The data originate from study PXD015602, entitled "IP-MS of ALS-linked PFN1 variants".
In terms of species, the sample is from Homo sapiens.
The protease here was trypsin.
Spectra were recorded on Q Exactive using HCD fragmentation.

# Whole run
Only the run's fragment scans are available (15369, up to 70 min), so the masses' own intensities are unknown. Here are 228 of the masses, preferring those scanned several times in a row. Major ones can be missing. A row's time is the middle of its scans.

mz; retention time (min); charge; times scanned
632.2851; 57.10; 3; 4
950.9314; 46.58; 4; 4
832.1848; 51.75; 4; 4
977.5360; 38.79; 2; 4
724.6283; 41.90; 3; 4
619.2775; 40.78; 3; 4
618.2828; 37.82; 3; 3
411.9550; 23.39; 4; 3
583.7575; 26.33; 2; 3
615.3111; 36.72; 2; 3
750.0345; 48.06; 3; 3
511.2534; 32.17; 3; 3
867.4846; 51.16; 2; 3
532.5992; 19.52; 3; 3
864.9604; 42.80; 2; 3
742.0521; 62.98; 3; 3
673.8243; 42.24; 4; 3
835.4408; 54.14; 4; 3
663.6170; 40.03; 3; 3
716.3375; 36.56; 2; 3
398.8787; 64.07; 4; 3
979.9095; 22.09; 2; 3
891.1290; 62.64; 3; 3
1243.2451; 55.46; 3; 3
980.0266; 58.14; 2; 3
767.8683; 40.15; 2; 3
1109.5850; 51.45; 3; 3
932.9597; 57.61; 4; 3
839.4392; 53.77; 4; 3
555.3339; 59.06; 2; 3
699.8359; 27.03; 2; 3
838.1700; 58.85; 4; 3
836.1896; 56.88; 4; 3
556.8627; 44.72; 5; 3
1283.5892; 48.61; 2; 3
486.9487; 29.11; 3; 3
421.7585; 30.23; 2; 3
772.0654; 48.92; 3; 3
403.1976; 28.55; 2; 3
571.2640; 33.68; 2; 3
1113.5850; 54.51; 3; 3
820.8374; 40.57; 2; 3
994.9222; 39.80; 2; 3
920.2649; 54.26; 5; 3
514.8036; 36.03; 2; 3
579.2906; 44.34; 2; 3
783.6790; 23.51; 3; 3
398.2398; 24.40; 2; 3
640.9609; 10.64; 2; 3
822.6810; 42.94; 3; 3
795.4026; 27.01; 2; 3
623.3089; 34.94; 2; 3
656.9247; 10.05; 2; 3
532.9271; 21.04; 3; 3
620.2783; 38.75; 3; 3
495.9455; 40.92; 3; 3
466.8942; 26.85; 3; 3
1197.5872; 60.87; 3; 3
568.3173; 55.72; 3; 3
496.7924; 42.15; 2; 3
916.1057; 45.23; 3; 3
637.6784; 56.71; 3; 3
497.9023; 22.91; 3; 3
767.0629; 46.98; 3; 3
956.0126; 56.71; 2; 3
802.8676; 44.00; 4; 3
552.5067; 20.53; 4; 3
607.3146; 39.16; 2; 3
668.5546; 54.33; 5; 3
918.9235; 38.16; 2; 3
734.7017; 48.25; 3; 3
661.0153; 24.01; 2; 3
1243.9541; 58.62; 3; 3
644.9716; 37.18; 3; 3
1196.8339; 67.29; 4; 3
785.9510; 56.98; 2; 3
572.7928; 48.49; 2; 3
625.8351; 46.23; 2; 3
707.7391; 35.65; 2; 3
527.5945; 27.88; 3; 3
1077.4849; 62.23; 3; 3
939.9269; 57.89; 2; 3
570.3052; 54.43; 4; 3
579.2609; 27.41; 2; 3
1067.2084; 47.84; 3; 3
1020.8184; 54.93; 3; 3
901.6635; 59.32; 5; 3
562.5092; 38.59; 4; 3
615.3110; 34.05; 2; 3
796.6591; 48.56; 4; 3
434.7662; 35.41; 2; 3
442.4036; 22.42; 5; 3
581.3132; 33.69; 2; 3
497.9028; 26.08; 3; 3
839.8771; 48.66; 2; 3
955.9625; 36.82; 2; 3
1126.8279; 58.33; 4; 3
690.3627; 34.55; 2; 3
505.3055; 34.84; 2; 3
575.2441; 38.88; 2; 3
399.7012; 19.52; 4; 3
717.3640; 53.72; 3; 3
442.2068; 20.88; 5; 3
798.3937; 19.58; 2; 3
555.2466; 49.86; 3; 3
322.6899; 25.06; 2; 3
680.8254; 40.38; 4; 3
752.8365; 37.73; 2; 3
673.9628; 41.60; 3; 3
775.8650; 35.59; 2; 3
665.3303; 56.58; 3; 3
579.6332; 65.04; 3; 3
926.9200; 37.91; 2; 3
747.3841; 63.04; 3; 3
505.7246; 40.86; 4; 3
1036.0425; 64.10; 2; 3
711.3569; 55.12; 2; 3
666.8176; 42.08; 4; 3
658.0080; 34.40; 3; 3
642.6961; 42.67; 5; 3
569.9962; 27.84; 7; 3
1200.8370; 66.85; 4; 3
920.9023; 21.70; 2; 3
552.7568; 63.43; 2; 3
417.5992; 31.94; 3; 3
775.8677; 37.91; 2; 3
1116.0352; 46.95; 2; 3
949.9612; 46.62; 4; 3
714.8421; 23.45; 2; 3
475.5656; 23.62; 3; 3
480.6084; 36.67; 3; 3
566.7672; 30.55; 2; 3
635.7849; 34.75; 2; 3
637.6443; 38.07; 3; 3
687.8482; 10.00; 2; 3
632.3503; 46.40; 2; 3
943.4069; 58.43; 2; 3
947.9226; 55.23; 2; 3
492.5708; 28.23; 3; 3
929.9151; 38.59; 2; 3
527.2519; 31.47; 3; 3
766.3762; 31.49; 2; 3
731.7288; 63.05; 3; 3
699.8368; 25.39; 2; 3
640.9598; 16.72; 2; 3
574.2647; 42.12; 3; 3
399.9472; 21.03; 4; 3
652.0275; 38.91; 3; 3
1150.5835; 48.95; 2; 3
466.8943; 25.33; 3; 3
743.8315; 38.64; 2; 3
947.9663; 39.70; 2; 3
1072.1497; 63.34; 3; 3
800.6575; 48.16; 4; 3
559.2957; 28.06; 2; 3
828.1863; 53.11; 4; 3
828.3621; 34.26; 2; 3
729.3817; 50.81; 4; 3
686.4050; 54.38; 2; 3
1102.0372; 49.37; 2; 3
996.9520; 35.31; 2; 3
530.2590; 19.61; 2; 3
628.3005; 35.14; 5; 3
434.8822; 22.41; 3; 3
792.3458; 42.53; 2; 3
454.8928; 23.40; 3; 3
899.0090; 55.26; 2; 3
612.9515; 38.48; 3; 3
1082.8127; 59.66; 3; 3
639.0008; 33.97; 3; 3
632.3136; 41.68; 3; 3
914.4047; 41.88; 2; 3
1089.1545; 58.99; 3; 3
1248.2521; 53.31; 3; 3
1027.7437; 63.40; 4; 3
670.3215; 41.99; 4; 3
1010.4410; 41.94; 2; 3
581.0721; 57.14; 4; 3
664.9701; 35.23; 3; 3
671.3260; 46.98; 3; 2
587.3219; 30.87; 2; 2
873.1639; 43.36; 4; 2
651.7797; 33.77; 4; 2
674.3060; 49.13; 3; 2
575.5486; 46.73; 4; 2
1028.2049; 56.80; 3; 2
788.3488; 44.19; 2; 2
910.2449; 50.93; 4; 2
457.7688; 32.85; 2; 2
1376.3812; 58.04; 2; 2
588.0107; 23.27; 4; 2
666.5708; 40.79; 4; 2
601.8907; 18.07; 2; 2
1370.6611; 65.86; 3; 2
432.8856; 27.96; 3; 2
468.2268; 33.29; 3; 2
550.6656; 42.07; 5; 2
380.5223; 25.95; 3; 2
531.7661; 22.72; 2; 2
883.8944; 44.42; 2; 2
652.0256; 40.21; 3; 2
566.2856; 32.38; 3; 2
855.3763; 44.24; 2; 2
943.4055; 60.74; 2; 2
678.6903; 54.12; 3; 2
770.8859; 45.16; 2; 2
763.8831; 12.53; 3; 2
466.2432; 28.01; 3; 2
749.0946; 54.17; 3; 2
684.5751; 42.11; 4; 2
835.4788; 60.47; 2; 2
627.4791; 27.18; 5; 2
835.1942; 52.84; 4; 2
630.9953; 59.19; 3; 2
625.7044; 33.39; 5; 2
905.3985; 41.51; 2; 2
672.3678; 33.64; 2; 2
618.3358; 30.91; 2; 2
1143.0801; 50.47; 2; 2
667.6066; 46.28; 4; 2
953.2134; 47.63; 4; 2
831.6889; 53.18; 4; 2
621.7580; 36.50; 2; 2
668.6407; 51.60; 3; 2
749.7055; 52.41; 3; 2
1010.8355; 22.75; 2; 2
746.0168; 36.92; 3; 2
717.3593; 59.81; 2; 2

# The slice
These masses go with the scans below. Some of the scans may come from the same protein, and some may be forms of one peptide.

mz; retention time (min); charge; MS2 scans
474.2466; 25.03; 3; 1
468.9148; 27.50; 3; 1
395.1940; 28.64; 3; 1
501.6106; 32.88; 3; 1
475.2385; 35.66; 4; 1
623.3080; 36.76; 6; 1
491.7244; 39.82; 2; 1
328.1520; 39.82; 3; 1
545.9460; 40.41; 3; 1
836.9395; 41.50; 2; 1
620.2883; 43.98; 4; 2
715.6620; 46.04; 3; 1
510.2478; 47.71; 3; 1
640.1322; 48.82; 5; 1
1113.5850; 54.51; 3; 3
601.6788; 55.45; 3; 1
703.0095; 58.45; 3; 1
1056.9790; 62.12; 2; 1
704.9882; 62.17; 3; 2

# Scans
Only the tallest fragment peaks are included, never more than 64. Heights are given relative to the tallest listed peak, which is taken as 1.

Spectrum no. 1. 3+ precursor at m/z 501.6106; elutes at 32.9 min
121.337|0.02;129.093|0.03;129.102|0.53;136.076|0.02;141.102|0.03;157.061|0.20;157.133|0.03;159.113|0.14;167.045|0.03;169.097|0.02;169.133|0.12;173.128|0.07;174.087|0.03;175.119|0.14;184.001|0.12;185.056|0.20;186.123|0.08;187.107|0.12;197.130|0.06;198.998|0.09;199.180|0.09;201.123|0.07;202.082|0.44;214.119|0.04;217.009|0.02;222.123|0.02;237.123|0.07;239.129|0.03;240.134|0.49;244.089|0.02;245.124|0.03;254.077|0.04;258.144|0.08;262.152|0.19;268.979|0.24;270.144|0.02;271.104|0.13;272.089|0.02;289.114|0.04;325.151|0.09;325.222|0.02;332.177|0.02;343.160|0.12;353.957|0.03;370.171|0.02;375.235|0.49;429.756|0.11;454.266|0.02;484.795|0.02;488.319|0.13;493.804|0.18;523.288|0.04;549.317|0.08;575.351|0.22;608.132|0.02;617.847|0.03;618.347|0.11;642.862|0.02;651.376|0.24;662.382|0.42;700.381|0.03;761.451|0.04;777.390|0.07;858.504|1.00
Labelled peaks: {"y8": 858.504, "internal EK-H2O": 240.134, "y3": 375.235, "b2": 202.082, "y6": 662.382, "y12++": 651.376, "y5": 575.351, "b2-NH3": 185.056, "y2": 262.152, "y9++": 493.804, "internal SV-CO": 159.113, "y1": 175.119, "y4": 488.319, "b3-H2O": 271.104, "internal SV": 187.107, "internal PV-CO": 169.133, "y8++": 429.756, "internal EK": 258.144, "y10-H2O++": 549.317, "internal SI-CO": 173.128, "internal SI": 201.123, "internal PV": 197.130, "b3": 289.114, "y7": 761.451, "a2": 174.087, "y2-NH3": 245.124, "internal SV-H2O": 169.097, "y12-NH3++": 642.862, "internal VEKP": 454.266, "y9-H2O++": 484.795, "b3-NH3": 272.089, "internal KPV": 325.222, "b4-H2O": 370.171}
Top candidate: SNSVEKPVSSILSR [high]
Source protein: Ena/VASP-like protein (EVL, Q9UI08)

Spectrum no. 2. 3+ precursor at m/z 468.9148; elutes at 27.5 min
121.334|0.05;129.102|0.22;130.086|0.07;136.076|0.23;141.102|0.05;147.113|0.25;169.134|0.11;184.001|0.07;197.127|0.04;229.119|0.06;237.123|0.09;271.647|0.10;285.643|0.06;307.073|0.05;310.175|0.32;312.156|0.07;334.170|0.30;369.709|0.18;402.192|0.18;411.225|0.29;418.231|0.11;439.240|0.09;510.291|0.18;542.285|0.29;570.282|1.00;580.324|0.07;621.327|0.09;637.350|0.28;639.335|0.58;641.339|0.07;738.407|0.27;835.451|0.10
Labelled peaks: {"b5": 570.282, "y5": 639.335, "y2": 310.175, "b6++": 334.170, "y3": 411.225, "a5": 542.285, "y11++": 637.350, "y6": 738.407, "y1": 147.113, "Y immonium": 136.076, "y1-H2O": 129.102, "y6++": 369.709, "b3": 402.192, "y4": 510.291, "internal PV-CO": 169.134, "y7++": 418.231, "y7": 835.451, "y5-H2O": 621.327, "internal NRPA": 439.240, "y1-NH3": 130.086, "y10++": 580.324, "b5++": 285.643, "internal VE": 229.119, "internal PV": 197.127}
Top candidate: MNRPAPVEVTYK [high]
Source protein: Protein tyrosine phosphatase type IVA 1 (PTP4A1, Q93096)

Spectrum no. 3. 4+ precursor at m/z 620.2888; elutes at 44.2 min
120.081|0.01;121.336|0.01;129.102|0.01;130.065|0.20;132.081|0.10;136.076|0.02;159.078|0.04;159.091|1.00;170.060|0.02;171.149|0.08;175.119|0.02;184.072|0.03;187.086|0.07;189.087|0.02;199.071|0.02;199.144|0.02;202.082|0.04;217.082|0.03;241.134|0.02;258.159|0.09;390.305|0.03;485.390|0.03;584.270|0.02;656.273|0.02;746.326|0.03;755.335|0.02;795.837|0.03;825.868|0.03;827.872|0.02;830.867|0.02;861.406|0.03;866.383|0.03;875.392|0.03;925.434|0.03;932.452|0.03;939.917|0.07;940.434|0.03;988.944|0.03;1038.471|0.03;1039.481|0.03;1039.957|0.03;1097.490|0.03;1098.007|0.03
Labelled peaks: nothing assigned
Top candidate: none found

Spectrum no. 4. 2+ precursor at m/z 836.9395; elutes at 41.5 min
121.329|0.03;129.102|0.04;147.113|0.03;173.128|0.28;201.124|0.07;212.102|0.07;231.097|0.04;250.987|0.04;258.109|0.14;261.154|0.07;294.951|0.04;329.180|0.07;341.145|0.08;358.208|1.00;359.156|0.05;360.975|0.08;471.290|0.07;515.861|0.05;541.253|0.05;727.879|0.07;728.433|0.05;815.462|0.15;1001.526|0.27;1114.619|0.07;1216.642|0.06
Labelled peaks: {"y3": 358.208, "a2": 173.128, "y10": 1001.526, "y8": 815.462, "internal QE": 258.109, "internal QET-H2O": 341.145, "y14-H2O++": 727.879, "internal PN": 212.102, "y4": 471.290, "b2": 201.124, "y2": 261.154, "b3": 329.180, "y11": 1114.619, "y7": 728.433, "b5-H2O": 541.253, "internal QET": 359.156, "y1-H2O": 129.102, "internal ET": 231.097, "y1": 147.113}
Top candidate: SIQETLGESGSLLPNK [high]
Source protein: Small ribosomal subunit protein mS37 (CHCHD1, Q96BP2)

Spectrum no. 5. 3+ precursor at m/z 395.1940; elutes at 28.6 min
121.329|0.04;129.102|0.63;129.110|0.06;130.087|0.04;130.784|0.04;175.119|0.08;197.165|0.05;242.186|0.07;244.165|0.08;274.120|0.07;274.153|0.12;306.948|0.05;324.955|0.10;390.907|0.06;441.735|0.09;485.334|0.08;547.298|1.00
Labelled peaks: nothing assigned
Top candidate: none found

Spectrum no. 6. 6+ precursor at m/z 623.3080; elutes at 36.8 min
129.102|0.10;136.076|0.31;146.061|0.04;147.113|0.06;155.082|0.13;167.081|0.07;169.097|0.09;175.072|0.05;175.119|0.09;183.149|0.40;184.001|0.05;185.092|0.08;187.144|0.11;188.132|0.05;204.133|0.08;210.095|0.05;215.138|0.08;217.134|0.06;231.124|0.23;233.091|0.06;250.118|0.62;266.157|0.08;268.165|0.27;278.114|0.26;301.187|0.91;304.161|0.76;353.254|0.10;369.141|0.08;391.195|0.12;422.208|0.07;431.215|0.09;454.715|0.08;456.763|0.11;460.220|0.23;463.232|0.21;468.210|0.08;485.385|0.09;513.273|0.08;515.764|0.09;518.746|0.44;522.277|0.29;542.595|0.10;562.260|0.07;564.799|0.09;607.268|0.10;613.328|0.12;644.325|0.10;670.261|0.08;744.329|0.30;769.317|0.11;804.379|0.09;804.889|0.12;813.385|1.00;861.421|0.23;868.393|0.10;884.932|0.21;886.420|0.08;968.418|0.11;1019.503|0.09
Labelled peaks: {"y14++": 813.385, "y2": 304.161, "Y immonium": 136.076, "y6": 744.329, "internal PAV": 268.165, "b7": 861.421, "b16++": 884.932, "y14-NH3++": 804.889, "internal INY": 391.195, "y8": 968.418, "y14+++": 542.595, "y5": 607.268, "b7++": 431.215, "y1": 175.119, "y14-H2O++": 804.379, "b10++": 564.799, "b2": 266.157, "b7-H2O++": 422.208, "y3++": 210.095}
Top candidate: KHPFYTSPAVVM[Oxidation]AHGEQPIPGLINYSHHSTDER with an M+3 precursor [fairly high]
Source protein: Isoform 2 of Gephyrin (GPHN, Q9NQX3-2)

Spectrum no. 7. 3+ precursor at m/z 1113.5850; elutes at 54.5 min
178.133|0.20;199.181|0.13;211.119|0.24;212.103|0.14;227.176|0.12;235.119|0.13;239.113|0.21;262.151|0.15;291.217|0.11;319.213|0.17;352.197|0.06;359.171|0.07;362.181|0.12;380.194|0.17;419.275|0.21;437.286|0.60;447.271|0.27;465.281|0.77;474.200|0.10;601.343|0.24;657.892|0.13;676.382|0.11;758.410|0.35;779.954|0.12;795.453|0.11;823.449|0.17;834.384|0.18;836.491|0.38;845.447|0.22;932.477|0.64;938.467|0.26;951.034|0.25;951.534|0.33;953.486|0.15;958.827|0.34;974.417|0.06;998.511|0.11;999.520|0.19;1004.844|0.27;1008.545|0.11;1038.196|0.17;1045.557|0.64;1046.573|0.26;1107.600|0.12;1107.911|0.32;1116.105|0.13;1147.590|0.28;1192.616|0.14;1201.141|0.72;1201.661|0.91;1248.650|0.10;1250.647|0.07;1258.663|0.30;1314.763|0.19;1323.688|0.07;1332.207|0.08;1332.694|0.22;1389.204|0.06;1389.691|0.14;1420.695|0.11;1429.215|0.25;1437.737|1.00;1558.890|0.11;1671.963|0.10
Labelled peaks: nothing assigned
Top candidate: unidentified

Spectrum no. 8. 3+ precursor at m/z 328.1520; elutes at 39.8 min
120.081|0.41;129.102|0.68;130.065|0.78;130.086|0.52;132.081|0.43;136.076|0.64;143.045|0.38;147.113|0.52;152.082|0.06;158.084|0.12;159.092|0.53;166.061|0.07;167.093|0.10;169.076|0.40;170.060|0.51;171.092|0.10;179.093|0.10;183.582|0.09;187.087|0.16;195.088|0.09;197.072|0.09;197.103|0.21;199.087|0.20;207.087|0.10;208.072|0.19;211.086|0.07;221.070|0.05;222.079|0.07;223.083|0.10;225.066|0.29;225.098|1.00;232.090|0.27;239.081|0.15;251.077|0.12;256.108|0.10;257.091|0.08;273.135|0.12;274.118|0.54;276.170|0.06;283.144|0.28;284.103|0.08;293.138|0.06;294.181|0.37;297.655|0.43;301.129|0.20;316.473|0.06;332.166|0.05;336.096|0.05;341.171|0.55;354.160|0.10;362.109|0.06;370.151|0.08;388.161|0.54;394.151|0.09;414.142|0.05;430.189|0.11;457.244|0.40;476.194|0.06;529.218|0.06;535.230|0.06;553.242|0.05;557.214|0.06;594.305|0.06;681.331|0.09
Labelled peaks: {"y1-H2O": 129.102, "Y immonium": 136.076, "y5++": 341.171, "internal SHY": 388.161, "a2": 274.118, "W immonium": 159.092, "y1-NH3": 130.086, "y1": 147.113, "y4++": 297.655, "F immonium": 120.081, "y3": 457.244, "y2": 294.181, "y5": 681.331, "internal SHY-H2O": 370.151, "b2-H2O": 284.103, "internal SHYF": 535.230, "y2-H2O": 276.170, "y4": 594.305, "y5-H2O++": 332.166}
Top candidate: DWSHYFK [high]
Source protein: Keratin, type I cytoskeletal 18 (KRT18, P05783) (or a close relative)

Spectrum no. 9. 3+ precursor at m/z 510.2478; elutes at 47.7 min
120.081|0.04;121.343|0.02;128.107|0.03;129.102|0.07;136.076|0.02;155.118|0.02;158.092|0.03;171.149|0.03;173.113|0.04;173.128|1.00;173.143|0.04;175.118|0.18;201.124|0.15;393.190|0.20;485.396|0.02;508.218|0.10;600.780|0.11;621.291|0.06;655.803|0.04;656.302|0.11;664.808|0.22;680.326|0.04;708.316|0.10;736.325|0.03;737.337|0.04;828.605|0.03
Labelled peaks: {"a2": 173.128, "y11++": 664.808, "y3": 393.190, "y1": 175.118, "b2": 201.124, "y11-NH3++": 656.302, "y10++": 600.780, "y4": 508.218, "y5": 621.291, "y11-H2O++": 655.803, "b6": 680.326, "y6": 736.325, "y1-NH3": 158.092}
Top candidate: TVQSLEIDLDSMR + a sodium ion in place of a proton (+21.982 Da) (site open) [fairly high]
Source protein: Keratin, type I cytoskeletal 18 (KRT18, P05783) (or a close relative)

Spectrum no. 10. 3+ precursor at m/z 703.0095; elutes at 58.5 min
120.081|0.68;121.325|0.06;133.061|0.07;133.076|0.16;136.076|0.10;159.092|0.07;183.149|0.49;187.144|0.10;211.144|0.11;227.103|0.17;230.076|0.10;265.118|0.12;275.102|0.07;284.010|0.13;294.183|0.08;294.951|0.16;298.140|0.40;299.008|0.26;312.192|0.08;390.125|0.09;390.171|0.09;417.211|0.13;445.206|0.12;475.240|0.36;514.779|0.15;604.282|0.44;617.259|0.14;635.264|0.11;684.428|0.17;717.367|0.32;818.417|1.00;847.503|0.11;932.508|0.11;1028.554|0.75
Labelled peaks: {"y7": 818.417, "y9": 1028.554, "F immonium": 120.081, "internal LP-CO": 183.149, "y5": 604.282, "internal PEA": 298.140, "y4": 475.240, "y6": 717.367, "internal PE": 227.103, "y9++": 514.779, "b5-H2O": 617.259, "internal PEAF": 445.206, "a2": 265.118, "b5": 635.264, "internal LP": 211.144, "internal DN": 230.076, "Y immonium": 136.076, "b3-H2O": 390.125, "internal PIT-H2O": 294.183, "internal PIT": 312.192, "b2-H2O": 275.102, "W immonium": 159.092}
Top candidate: EYDNLPEAFPITLEWGGR [fairly high]
Source protein: Deubiquitinating protein VCPIP1 (VCPIP1, Q96JH7)

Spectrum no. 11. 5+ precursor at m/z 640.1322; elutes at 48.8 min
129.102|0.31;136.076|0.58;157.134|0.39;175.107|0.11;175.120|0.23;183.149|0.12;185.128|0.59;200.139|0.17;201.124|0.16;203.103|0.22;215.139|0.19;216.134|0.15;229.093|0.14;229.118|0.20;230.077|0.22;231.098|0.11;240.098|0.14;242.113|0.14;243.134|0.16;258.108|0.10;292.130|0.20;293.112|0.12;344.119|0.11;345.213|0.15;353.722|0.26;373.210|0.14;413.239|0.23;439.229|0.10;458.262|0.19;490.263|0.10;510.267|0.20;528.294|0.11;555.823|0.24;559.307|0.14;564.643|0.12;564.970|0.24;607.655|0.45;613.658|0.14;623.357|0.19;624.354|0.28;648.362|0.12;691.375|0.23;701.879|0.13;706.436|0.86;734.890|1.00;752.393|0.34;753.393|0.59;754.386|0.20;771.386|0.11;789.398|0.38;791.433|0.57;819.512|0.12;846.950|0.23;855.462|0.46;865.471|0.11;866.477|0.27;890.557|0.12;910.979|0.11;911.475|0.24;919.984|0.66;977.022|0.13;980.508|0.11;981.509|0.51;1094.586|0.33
Labelled peaks: {"y6": 706.436, "Y immonium": 136.076, "y6++": 353.722, "y10++": 555.823, "y1": 175.120, "internal GDG": 230.077, "b2": 203.103, "internal GYA": 292.130, "y6-NH3++": 345.213, "b4": 373.210, "b3-H2O": 242.113, "y12++": 701.879, "y7": 819.512, "y8": 890.557, "a2": 175.107}
Top candidate: TTGIVMDSGDGVTHIVPIYEGYALPHAILR with an M+1 precursor [fairly high]
Source protein: Beta-actin-like protein 2 (ACTBL2, Q562R1)

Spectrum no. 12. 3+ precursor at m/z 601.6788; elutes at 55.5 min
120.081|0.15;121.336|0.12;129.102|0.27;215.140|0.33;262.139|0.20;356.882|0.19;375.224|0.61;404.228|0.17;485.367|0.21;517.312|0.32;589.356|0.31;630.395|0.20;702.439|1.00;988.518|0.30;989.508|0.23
Labelled peaks: {"y6": 702.439, "y3": 375.224, "internal IT": 215.140, "b4": 517.312, "y5": 589.356, "b8": 988.518, "y1-H2O": 129.102, "b5": 630.395, "y2": 262.139, "b3": 404.228, "F immonium": 120.081}
Top candidate: KFQILNDEIITILDK [high]
Source protein: Cytoplasmic FMR1-interacting protein 1 (CYFIP1, Q7L576)

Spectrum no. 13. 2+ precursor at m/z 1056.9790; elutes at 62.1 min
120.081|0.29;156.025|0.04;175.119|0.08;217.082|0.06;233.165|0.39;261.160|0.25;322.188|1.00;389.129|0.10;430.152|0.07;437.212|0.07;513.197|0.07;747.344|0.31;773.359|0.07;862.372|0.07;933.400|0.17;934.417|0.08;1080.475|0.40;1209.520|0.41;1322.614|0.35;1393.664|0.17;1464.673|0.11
Labelled peaks: {"y2": 322.188, "y9": 1209.520, "y8": 1080.475, "a2": 233.165, "y10": 1322.614, "y5": 747.344, "F immonium": 120.081, "b2": 261.160, "y7": 933.400, "y12": 1464.673, "internal TDGD": 389.129, "y1": 175.119, "y6": 862.372, "y3": 437.212, "internal TD": 217.082}
Top candidate: LFTDGDAALEFADFYDFR [high]
Source protein: Cytoplasmic 60S subunit biogenesis factor ZNF622 (ZNF622, Q969S3)

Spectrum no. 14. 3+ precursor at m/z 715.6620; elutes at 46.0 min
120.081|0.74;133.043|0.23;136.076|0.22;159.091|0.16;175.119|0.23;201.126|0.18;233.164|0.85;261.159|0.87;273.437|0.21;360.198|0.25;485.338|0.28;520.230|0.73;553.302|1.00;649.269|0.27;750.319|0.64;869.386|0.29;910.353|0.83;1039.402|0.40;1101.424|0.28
Labelled peaks: {"b2": 261.159, "a2": 233.164, "y7": 910.353, "F immonium": 120.081, "y4": 520.230, "y6": 750.319, "y8": 1039.402, "y16++": 869.386, "y5": 649.269, "y3": 360.198, "C(cam) immonium": 133.043, "y1": 175.119}
Top candidate: LFFPASGSVSIEC[Carbamidomethyl]TEC[Carbamidomethyl]GQR [high]
Source protein: Deubiquitinating protein VCPIP1 (VCPIP1, Q96JH7)

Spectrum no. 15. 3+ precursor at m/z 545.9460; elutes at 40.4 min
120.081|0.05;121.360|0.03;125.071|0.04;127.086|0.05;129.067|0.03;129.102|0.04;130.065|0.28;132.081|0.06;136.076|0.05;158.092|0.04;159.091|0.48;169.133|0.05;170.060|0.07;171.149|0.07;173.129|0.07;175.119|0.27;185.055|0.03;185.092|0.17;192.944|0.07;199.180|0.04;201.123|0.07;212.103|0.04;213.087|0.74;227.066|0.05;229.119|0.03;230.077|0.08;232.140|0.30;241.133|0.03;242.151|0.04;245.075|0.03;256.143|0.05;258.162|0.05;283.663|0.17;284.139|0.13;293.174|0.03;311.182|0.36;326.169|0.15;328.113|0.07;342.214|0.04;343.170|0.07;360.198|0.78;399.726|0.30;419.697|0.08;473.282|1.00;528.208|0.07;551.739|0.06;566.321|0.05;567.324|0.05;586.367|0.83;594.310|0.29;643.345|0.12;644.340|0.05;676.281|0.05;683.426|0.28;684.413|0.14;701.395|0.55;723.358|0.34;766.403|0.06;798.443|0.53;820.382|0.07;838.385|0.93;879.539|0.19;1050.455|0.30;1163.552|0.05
Labelled peaks: {"y4": 473.282, "b7": 838.385, "y5": 586.367, "y3": 360.198, "internal DP": 213.087, "y6": 701.395, "y7": 798.443, "W immonium": 159.091, "b3": 311.182, "b6": 723.358, "y2": 232.140, "b9": 1050.455, "y7++": 399.726, "b5": 594.310, "y1": 175.119, "internal DP-CO": 185.092, "internal PDL": 326.169, "internal PW": 284.139, "b7++": 419.697, "internal DPD": 328.113, "internal DL-CO": 201.123, "internal PWED": 528.208, "y3-NH3": 343.170, "internal ED-H2O": 227.066, "internal PW-CO": 256.143, "b10": 1163.552, "a2": 127.086, "a5": 566.321, "y1-NH3": 158.092, "internal LQ": 242.151, "internal ED": 245.075, "b3-H2O": 293.174, "internal DL": 229.119}
Top candidate: GPRPWEDPDLLQGR [high]
Source protein: Cytochrome c oxidase assembly protein COX16 homolog, mitochondrial (COX16, Q9P0S2)

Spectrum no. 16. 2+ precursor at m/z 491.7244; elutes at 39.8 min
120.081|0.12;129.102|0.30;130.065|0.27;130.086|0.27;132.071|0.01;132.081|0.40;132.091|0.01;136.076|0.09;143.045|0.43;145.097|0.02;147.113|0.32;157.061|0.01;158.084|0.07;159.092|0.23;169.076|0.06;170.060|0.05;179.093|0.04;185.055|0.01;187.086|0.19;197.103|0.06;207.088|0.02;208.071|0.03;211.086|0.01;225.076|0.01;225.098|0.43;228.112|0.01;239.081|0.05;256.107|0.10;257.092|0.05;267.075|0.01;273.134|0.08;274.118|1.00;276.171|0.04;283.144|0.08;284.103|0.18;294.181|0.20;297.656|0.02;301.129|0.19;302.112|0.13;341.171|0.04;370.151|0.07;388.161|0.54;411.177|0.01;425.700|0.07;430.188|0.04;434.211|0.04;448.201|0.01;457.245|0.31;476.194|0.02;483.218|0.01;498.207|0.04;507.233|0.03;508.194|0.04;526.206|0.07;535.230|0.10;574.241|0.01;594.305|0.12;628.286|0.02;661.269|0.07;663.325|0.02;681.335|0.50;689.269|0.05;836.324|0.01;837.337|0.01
Same neutral mass as scan 8, in a different charge state and at about the same time. The peaks in common include that scan's y1, y2, y3, y4, y4++, y5 and y5++.
Labelled peaks: {"a2": 274.118, "internal SHY": 388.161, "y5": 681.335, "internal SH": 225.098, "y1": 147.113, "y3": 457.245, "y1-H2O": 129.102, "y1-NH3": 130.086, "W immonium": 159.092, "y2": 294.181, "internal HY": 301.129, "b2-H2O": 284.103, "b2": 302.112, "F immonium": 120.081, "y4": 594.305, "internal SHYF": 535.230, "Y immonium": 136.076, "internal HY-CO": 273.134, "y6-NH3++": 425.700, "a5": 661.269, "b4": 526.206, "internal SHY-H2O": 370.151, "internal SH-CO": 197.103, "b5": 689.269, "y5++": 341.171, "y2-H2O": 276.171, "y6++": 434.211, "a4": 498.207, "b4-H2O": 508.194, "internal SH-H2O": 207.088, "y5-H2O": 663.325, "y4++": 297.656, "internal HYF": 448.201, "internal WSHY": 574.241, "internal WSH": 411.177}
Top candidate: DWSHYFK [high]
Source protein: Keratin, type I cytoskeletal 18 (KRT18, P05783) (or a close relative)

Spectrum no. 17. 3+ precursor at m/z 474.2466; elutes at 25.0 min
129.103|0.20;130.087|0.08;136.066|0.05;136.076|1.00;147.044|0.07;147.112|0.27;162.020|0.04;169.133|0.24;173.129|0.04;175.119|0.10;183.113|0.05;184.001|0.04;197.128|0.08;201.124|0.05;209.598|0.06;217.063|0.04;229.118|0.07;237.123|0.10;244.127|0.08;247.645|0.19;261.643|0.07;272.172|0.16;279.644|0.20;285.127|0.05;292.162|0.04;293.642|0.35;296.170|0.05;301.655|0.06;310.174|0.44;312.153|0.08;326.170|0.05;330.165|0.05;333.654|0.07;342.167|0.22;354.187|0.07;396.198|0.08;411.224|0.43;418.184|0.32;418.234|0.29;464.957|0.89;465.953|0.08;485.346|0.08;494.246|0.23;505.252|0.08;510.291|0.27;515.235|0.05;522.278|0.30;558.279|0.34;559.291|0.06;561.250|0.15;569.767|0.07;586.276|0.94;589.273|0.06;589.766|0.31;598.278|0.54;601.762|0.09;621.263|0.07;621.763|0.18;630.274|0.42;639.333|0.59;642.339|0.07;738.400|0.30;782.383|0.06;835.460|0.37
Relative to scan 2, the neutral mass is about 16.00 Da heavier. Shared peaks include scan 2's y1, y2, y3, y4, y5, y6, y7 and y7++. Moved by the same mass, divided by the ion's charge: scan 2's b3 to 418.184, b5 to 586.276, b5++ to 293.642, b6++ to 342.167.
Labelled peaks: {"Y immonium": 136.076, "b5": 586.276, "y5": 639.333, "y2": 310.174, "y3": 411.224, "y7": 835.460, "b5++": 293.642, "a5": 558.279, "b3": 418.184, "b5-CH4SO": 522.278, "y6": 738.400, "y7++": 418.234, "y1": 147.112, "y4": 510.291, "internal PV-CO": 169.133, "b6++": 342.167, "y1-H2O": 129.103, "y1-NH3": 130.087, "internal EVT-H2O": 312.153, "internal PV": 197.128, "b6-NH3++": 333.654, "internal VE": 229.118, "b3-CH4SO": 354.187, "b3++": 209.598, "b7": 782.383, "internal VT": 201.124, "internal EVT": 330.165, "b4": 515.235, "internal PVE": 326.170, "internal VT-H2O": 183.113, "b5-NH3++": 285.127, "internal VT-CO": 173.129}
Top candidate: M[Oxidation]NRPAPVEVTYK [high]
Source protein: Protein tyrosine phosphatase type IVA 1 (PTP4A1, Q93096)

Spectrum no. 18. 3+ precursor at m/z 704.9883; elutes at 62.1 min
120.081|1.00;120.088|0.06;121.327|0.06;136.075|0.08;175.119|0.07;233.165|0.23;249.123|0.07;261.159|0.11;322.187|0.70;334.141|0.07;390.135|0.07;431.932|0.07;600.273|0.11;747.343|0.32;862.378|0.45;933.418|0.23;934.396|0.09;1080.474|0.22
Same neutral mass as scan 13, in a different charge state and at about the same time. Shared peaks include scan 13's b2, y1, y2, y5, y6, y7 and y8.
Labelled peaks: {"F immonium": 120.081, "y2": 322.187, "y6": 862.378, "y5": 747.343, "a2": 233.165, "y7": 933.418, "y8": 1080.474, "b2": 261.159, "y4": 600.273, "Y immonium": 136.075, "y1": 175.119, "internal FAD": 334.141, "internal FT": 249.123}
Top candidate: LFTDGDAALEFADFYDFR [fairly high]
Source protein: Cytoplasmic 60S subunit biogenesis factor ZNF622 (ZNF622, Q969S3)

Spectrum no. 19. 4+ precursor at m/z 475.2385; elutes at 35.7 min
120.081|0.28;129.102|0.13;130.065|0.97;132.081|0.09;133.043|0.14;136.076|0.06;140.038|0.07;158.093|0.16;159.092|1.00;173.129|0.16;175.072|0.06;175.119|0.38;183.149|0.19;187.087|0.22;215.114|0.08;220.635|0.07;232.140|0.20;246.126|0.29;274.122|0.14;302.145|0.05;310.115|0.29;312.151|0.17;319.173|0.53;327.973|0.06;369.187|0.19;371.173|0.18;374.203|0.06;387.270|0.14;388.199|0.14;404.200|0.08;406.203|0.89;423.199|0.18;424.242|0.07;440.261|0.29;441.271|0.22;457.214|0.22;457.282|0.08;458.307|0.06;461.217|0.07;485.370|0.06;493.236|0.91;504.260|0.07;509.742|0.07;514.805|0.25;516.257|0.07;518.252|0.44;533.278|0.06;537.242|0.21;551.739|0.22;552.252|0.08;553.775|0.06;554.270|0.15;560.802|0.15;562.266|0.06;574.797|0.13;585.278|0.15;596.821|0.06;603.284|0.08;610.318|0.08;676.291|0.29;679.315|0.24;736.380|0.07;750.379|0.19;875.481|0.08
Labelled peaks: {"W immonium": 159.092, "y5": 493.236, "y4": 406.203, "y3": 319.173, "b9++": 518.252, "y1": 175.119, "internal IC[Carbamidomethyl]-CO": 246.126, "b3": 310.115, "y6": 679.315, "b5": 537.242, "y2": 232.140, "b4": 423.199, "internal PIC[Carbamidomethyl]": 371.173, "y1-NH3": 158.093, "internal IC[Carbamidomethyl]": 274.122, "C(cam) immonium": 133.043, "b10++": 574.797, "y2-NH3": 215.114, "b8": 875.481, "b11++": 610.318, "b9-NH3++": 509.742, "internal SS": 175.072, "y3-NH3": 302.145}
Top candidate: DGHLNKPIC[Carbamidomethyl]IAWSSSGR [high]
Source protein: Deubiquitinating protein VCPIP1 (VCPIP1, Q96JH7)

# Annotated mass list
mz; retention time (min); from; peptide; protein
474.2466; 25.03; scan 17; M[Oxidation]NRPAPVEVTYK; PTP4A1
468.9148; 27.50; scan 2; MNRPAPVEVTYK; PTP4A1
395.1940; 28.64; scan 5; unlabelled; -
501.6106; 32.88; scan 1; SNSVEKPVSSILSR; EVL
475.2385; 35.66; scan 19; DGHLNKPIC[Carbamidomethyl]IAWSSSGR; VCPIP1
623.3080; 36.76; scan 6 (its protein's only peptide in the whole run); KHPFYTSPAVVM[Oxidation]AHGEQPIPGLINYSHHSTDER with an M+3 precursor; GPHN (rests on one peptide)
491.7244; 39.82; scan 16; DWSHYFK; KRT18 (or a close relative)
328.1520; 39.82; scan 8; DWSHYFK; KRT18 (or a close relative)
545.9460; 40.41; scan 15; GPRPWEDPDLLQGR; COX16
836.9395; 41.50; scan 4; SIQETLGESGSLLPNK; CHCHD1
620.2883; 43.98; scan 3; unlabelled; -
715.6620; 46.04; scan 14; LFFPASGSVSIEC[Carbamidomethyl]TEC[Carbamidomethyl]GQR; VCPIP1
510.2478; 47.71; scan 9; TVQSLEIDLDSMR and a sodium ion in place of a proton (+21.982 Da), position not fixed by the fragments; KRT18 (or a close relative)
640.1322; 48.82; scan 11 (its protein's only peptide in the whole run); TTGIVMDSGDGVTHIVPIYEGYALPHAILR with an M+1 precursor; ACTBL2 (rests on one peptide)
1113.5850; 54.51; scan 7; unlabelled; -
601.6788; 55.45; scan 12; KFQILNDEIITILDK; CYFIP1
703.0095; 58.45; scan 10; EYDNLPEAFPITLEWGGR; VCPIP1
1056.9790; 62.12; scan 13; LFTDGDAALEFADFYDFR; ZNF622
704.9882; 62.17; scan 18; LFTDGDAALEFADFYDFR; ZNF622

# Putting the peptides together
- Scans 8, 9 and 16: 2 peptides of Keratin, type I cytoskeletal 18 (KRT18, P05783). These scans cover residues 125-131 and 302-314 of its 430 residues.
- Scans 10, 14 and 19: 3 peptides of Deubiquitinating protein VCPIP1 (VCPIP1, Q96JH7). These scans cover residues 58-76, 336-352 and 584-601 of its 1222 residues.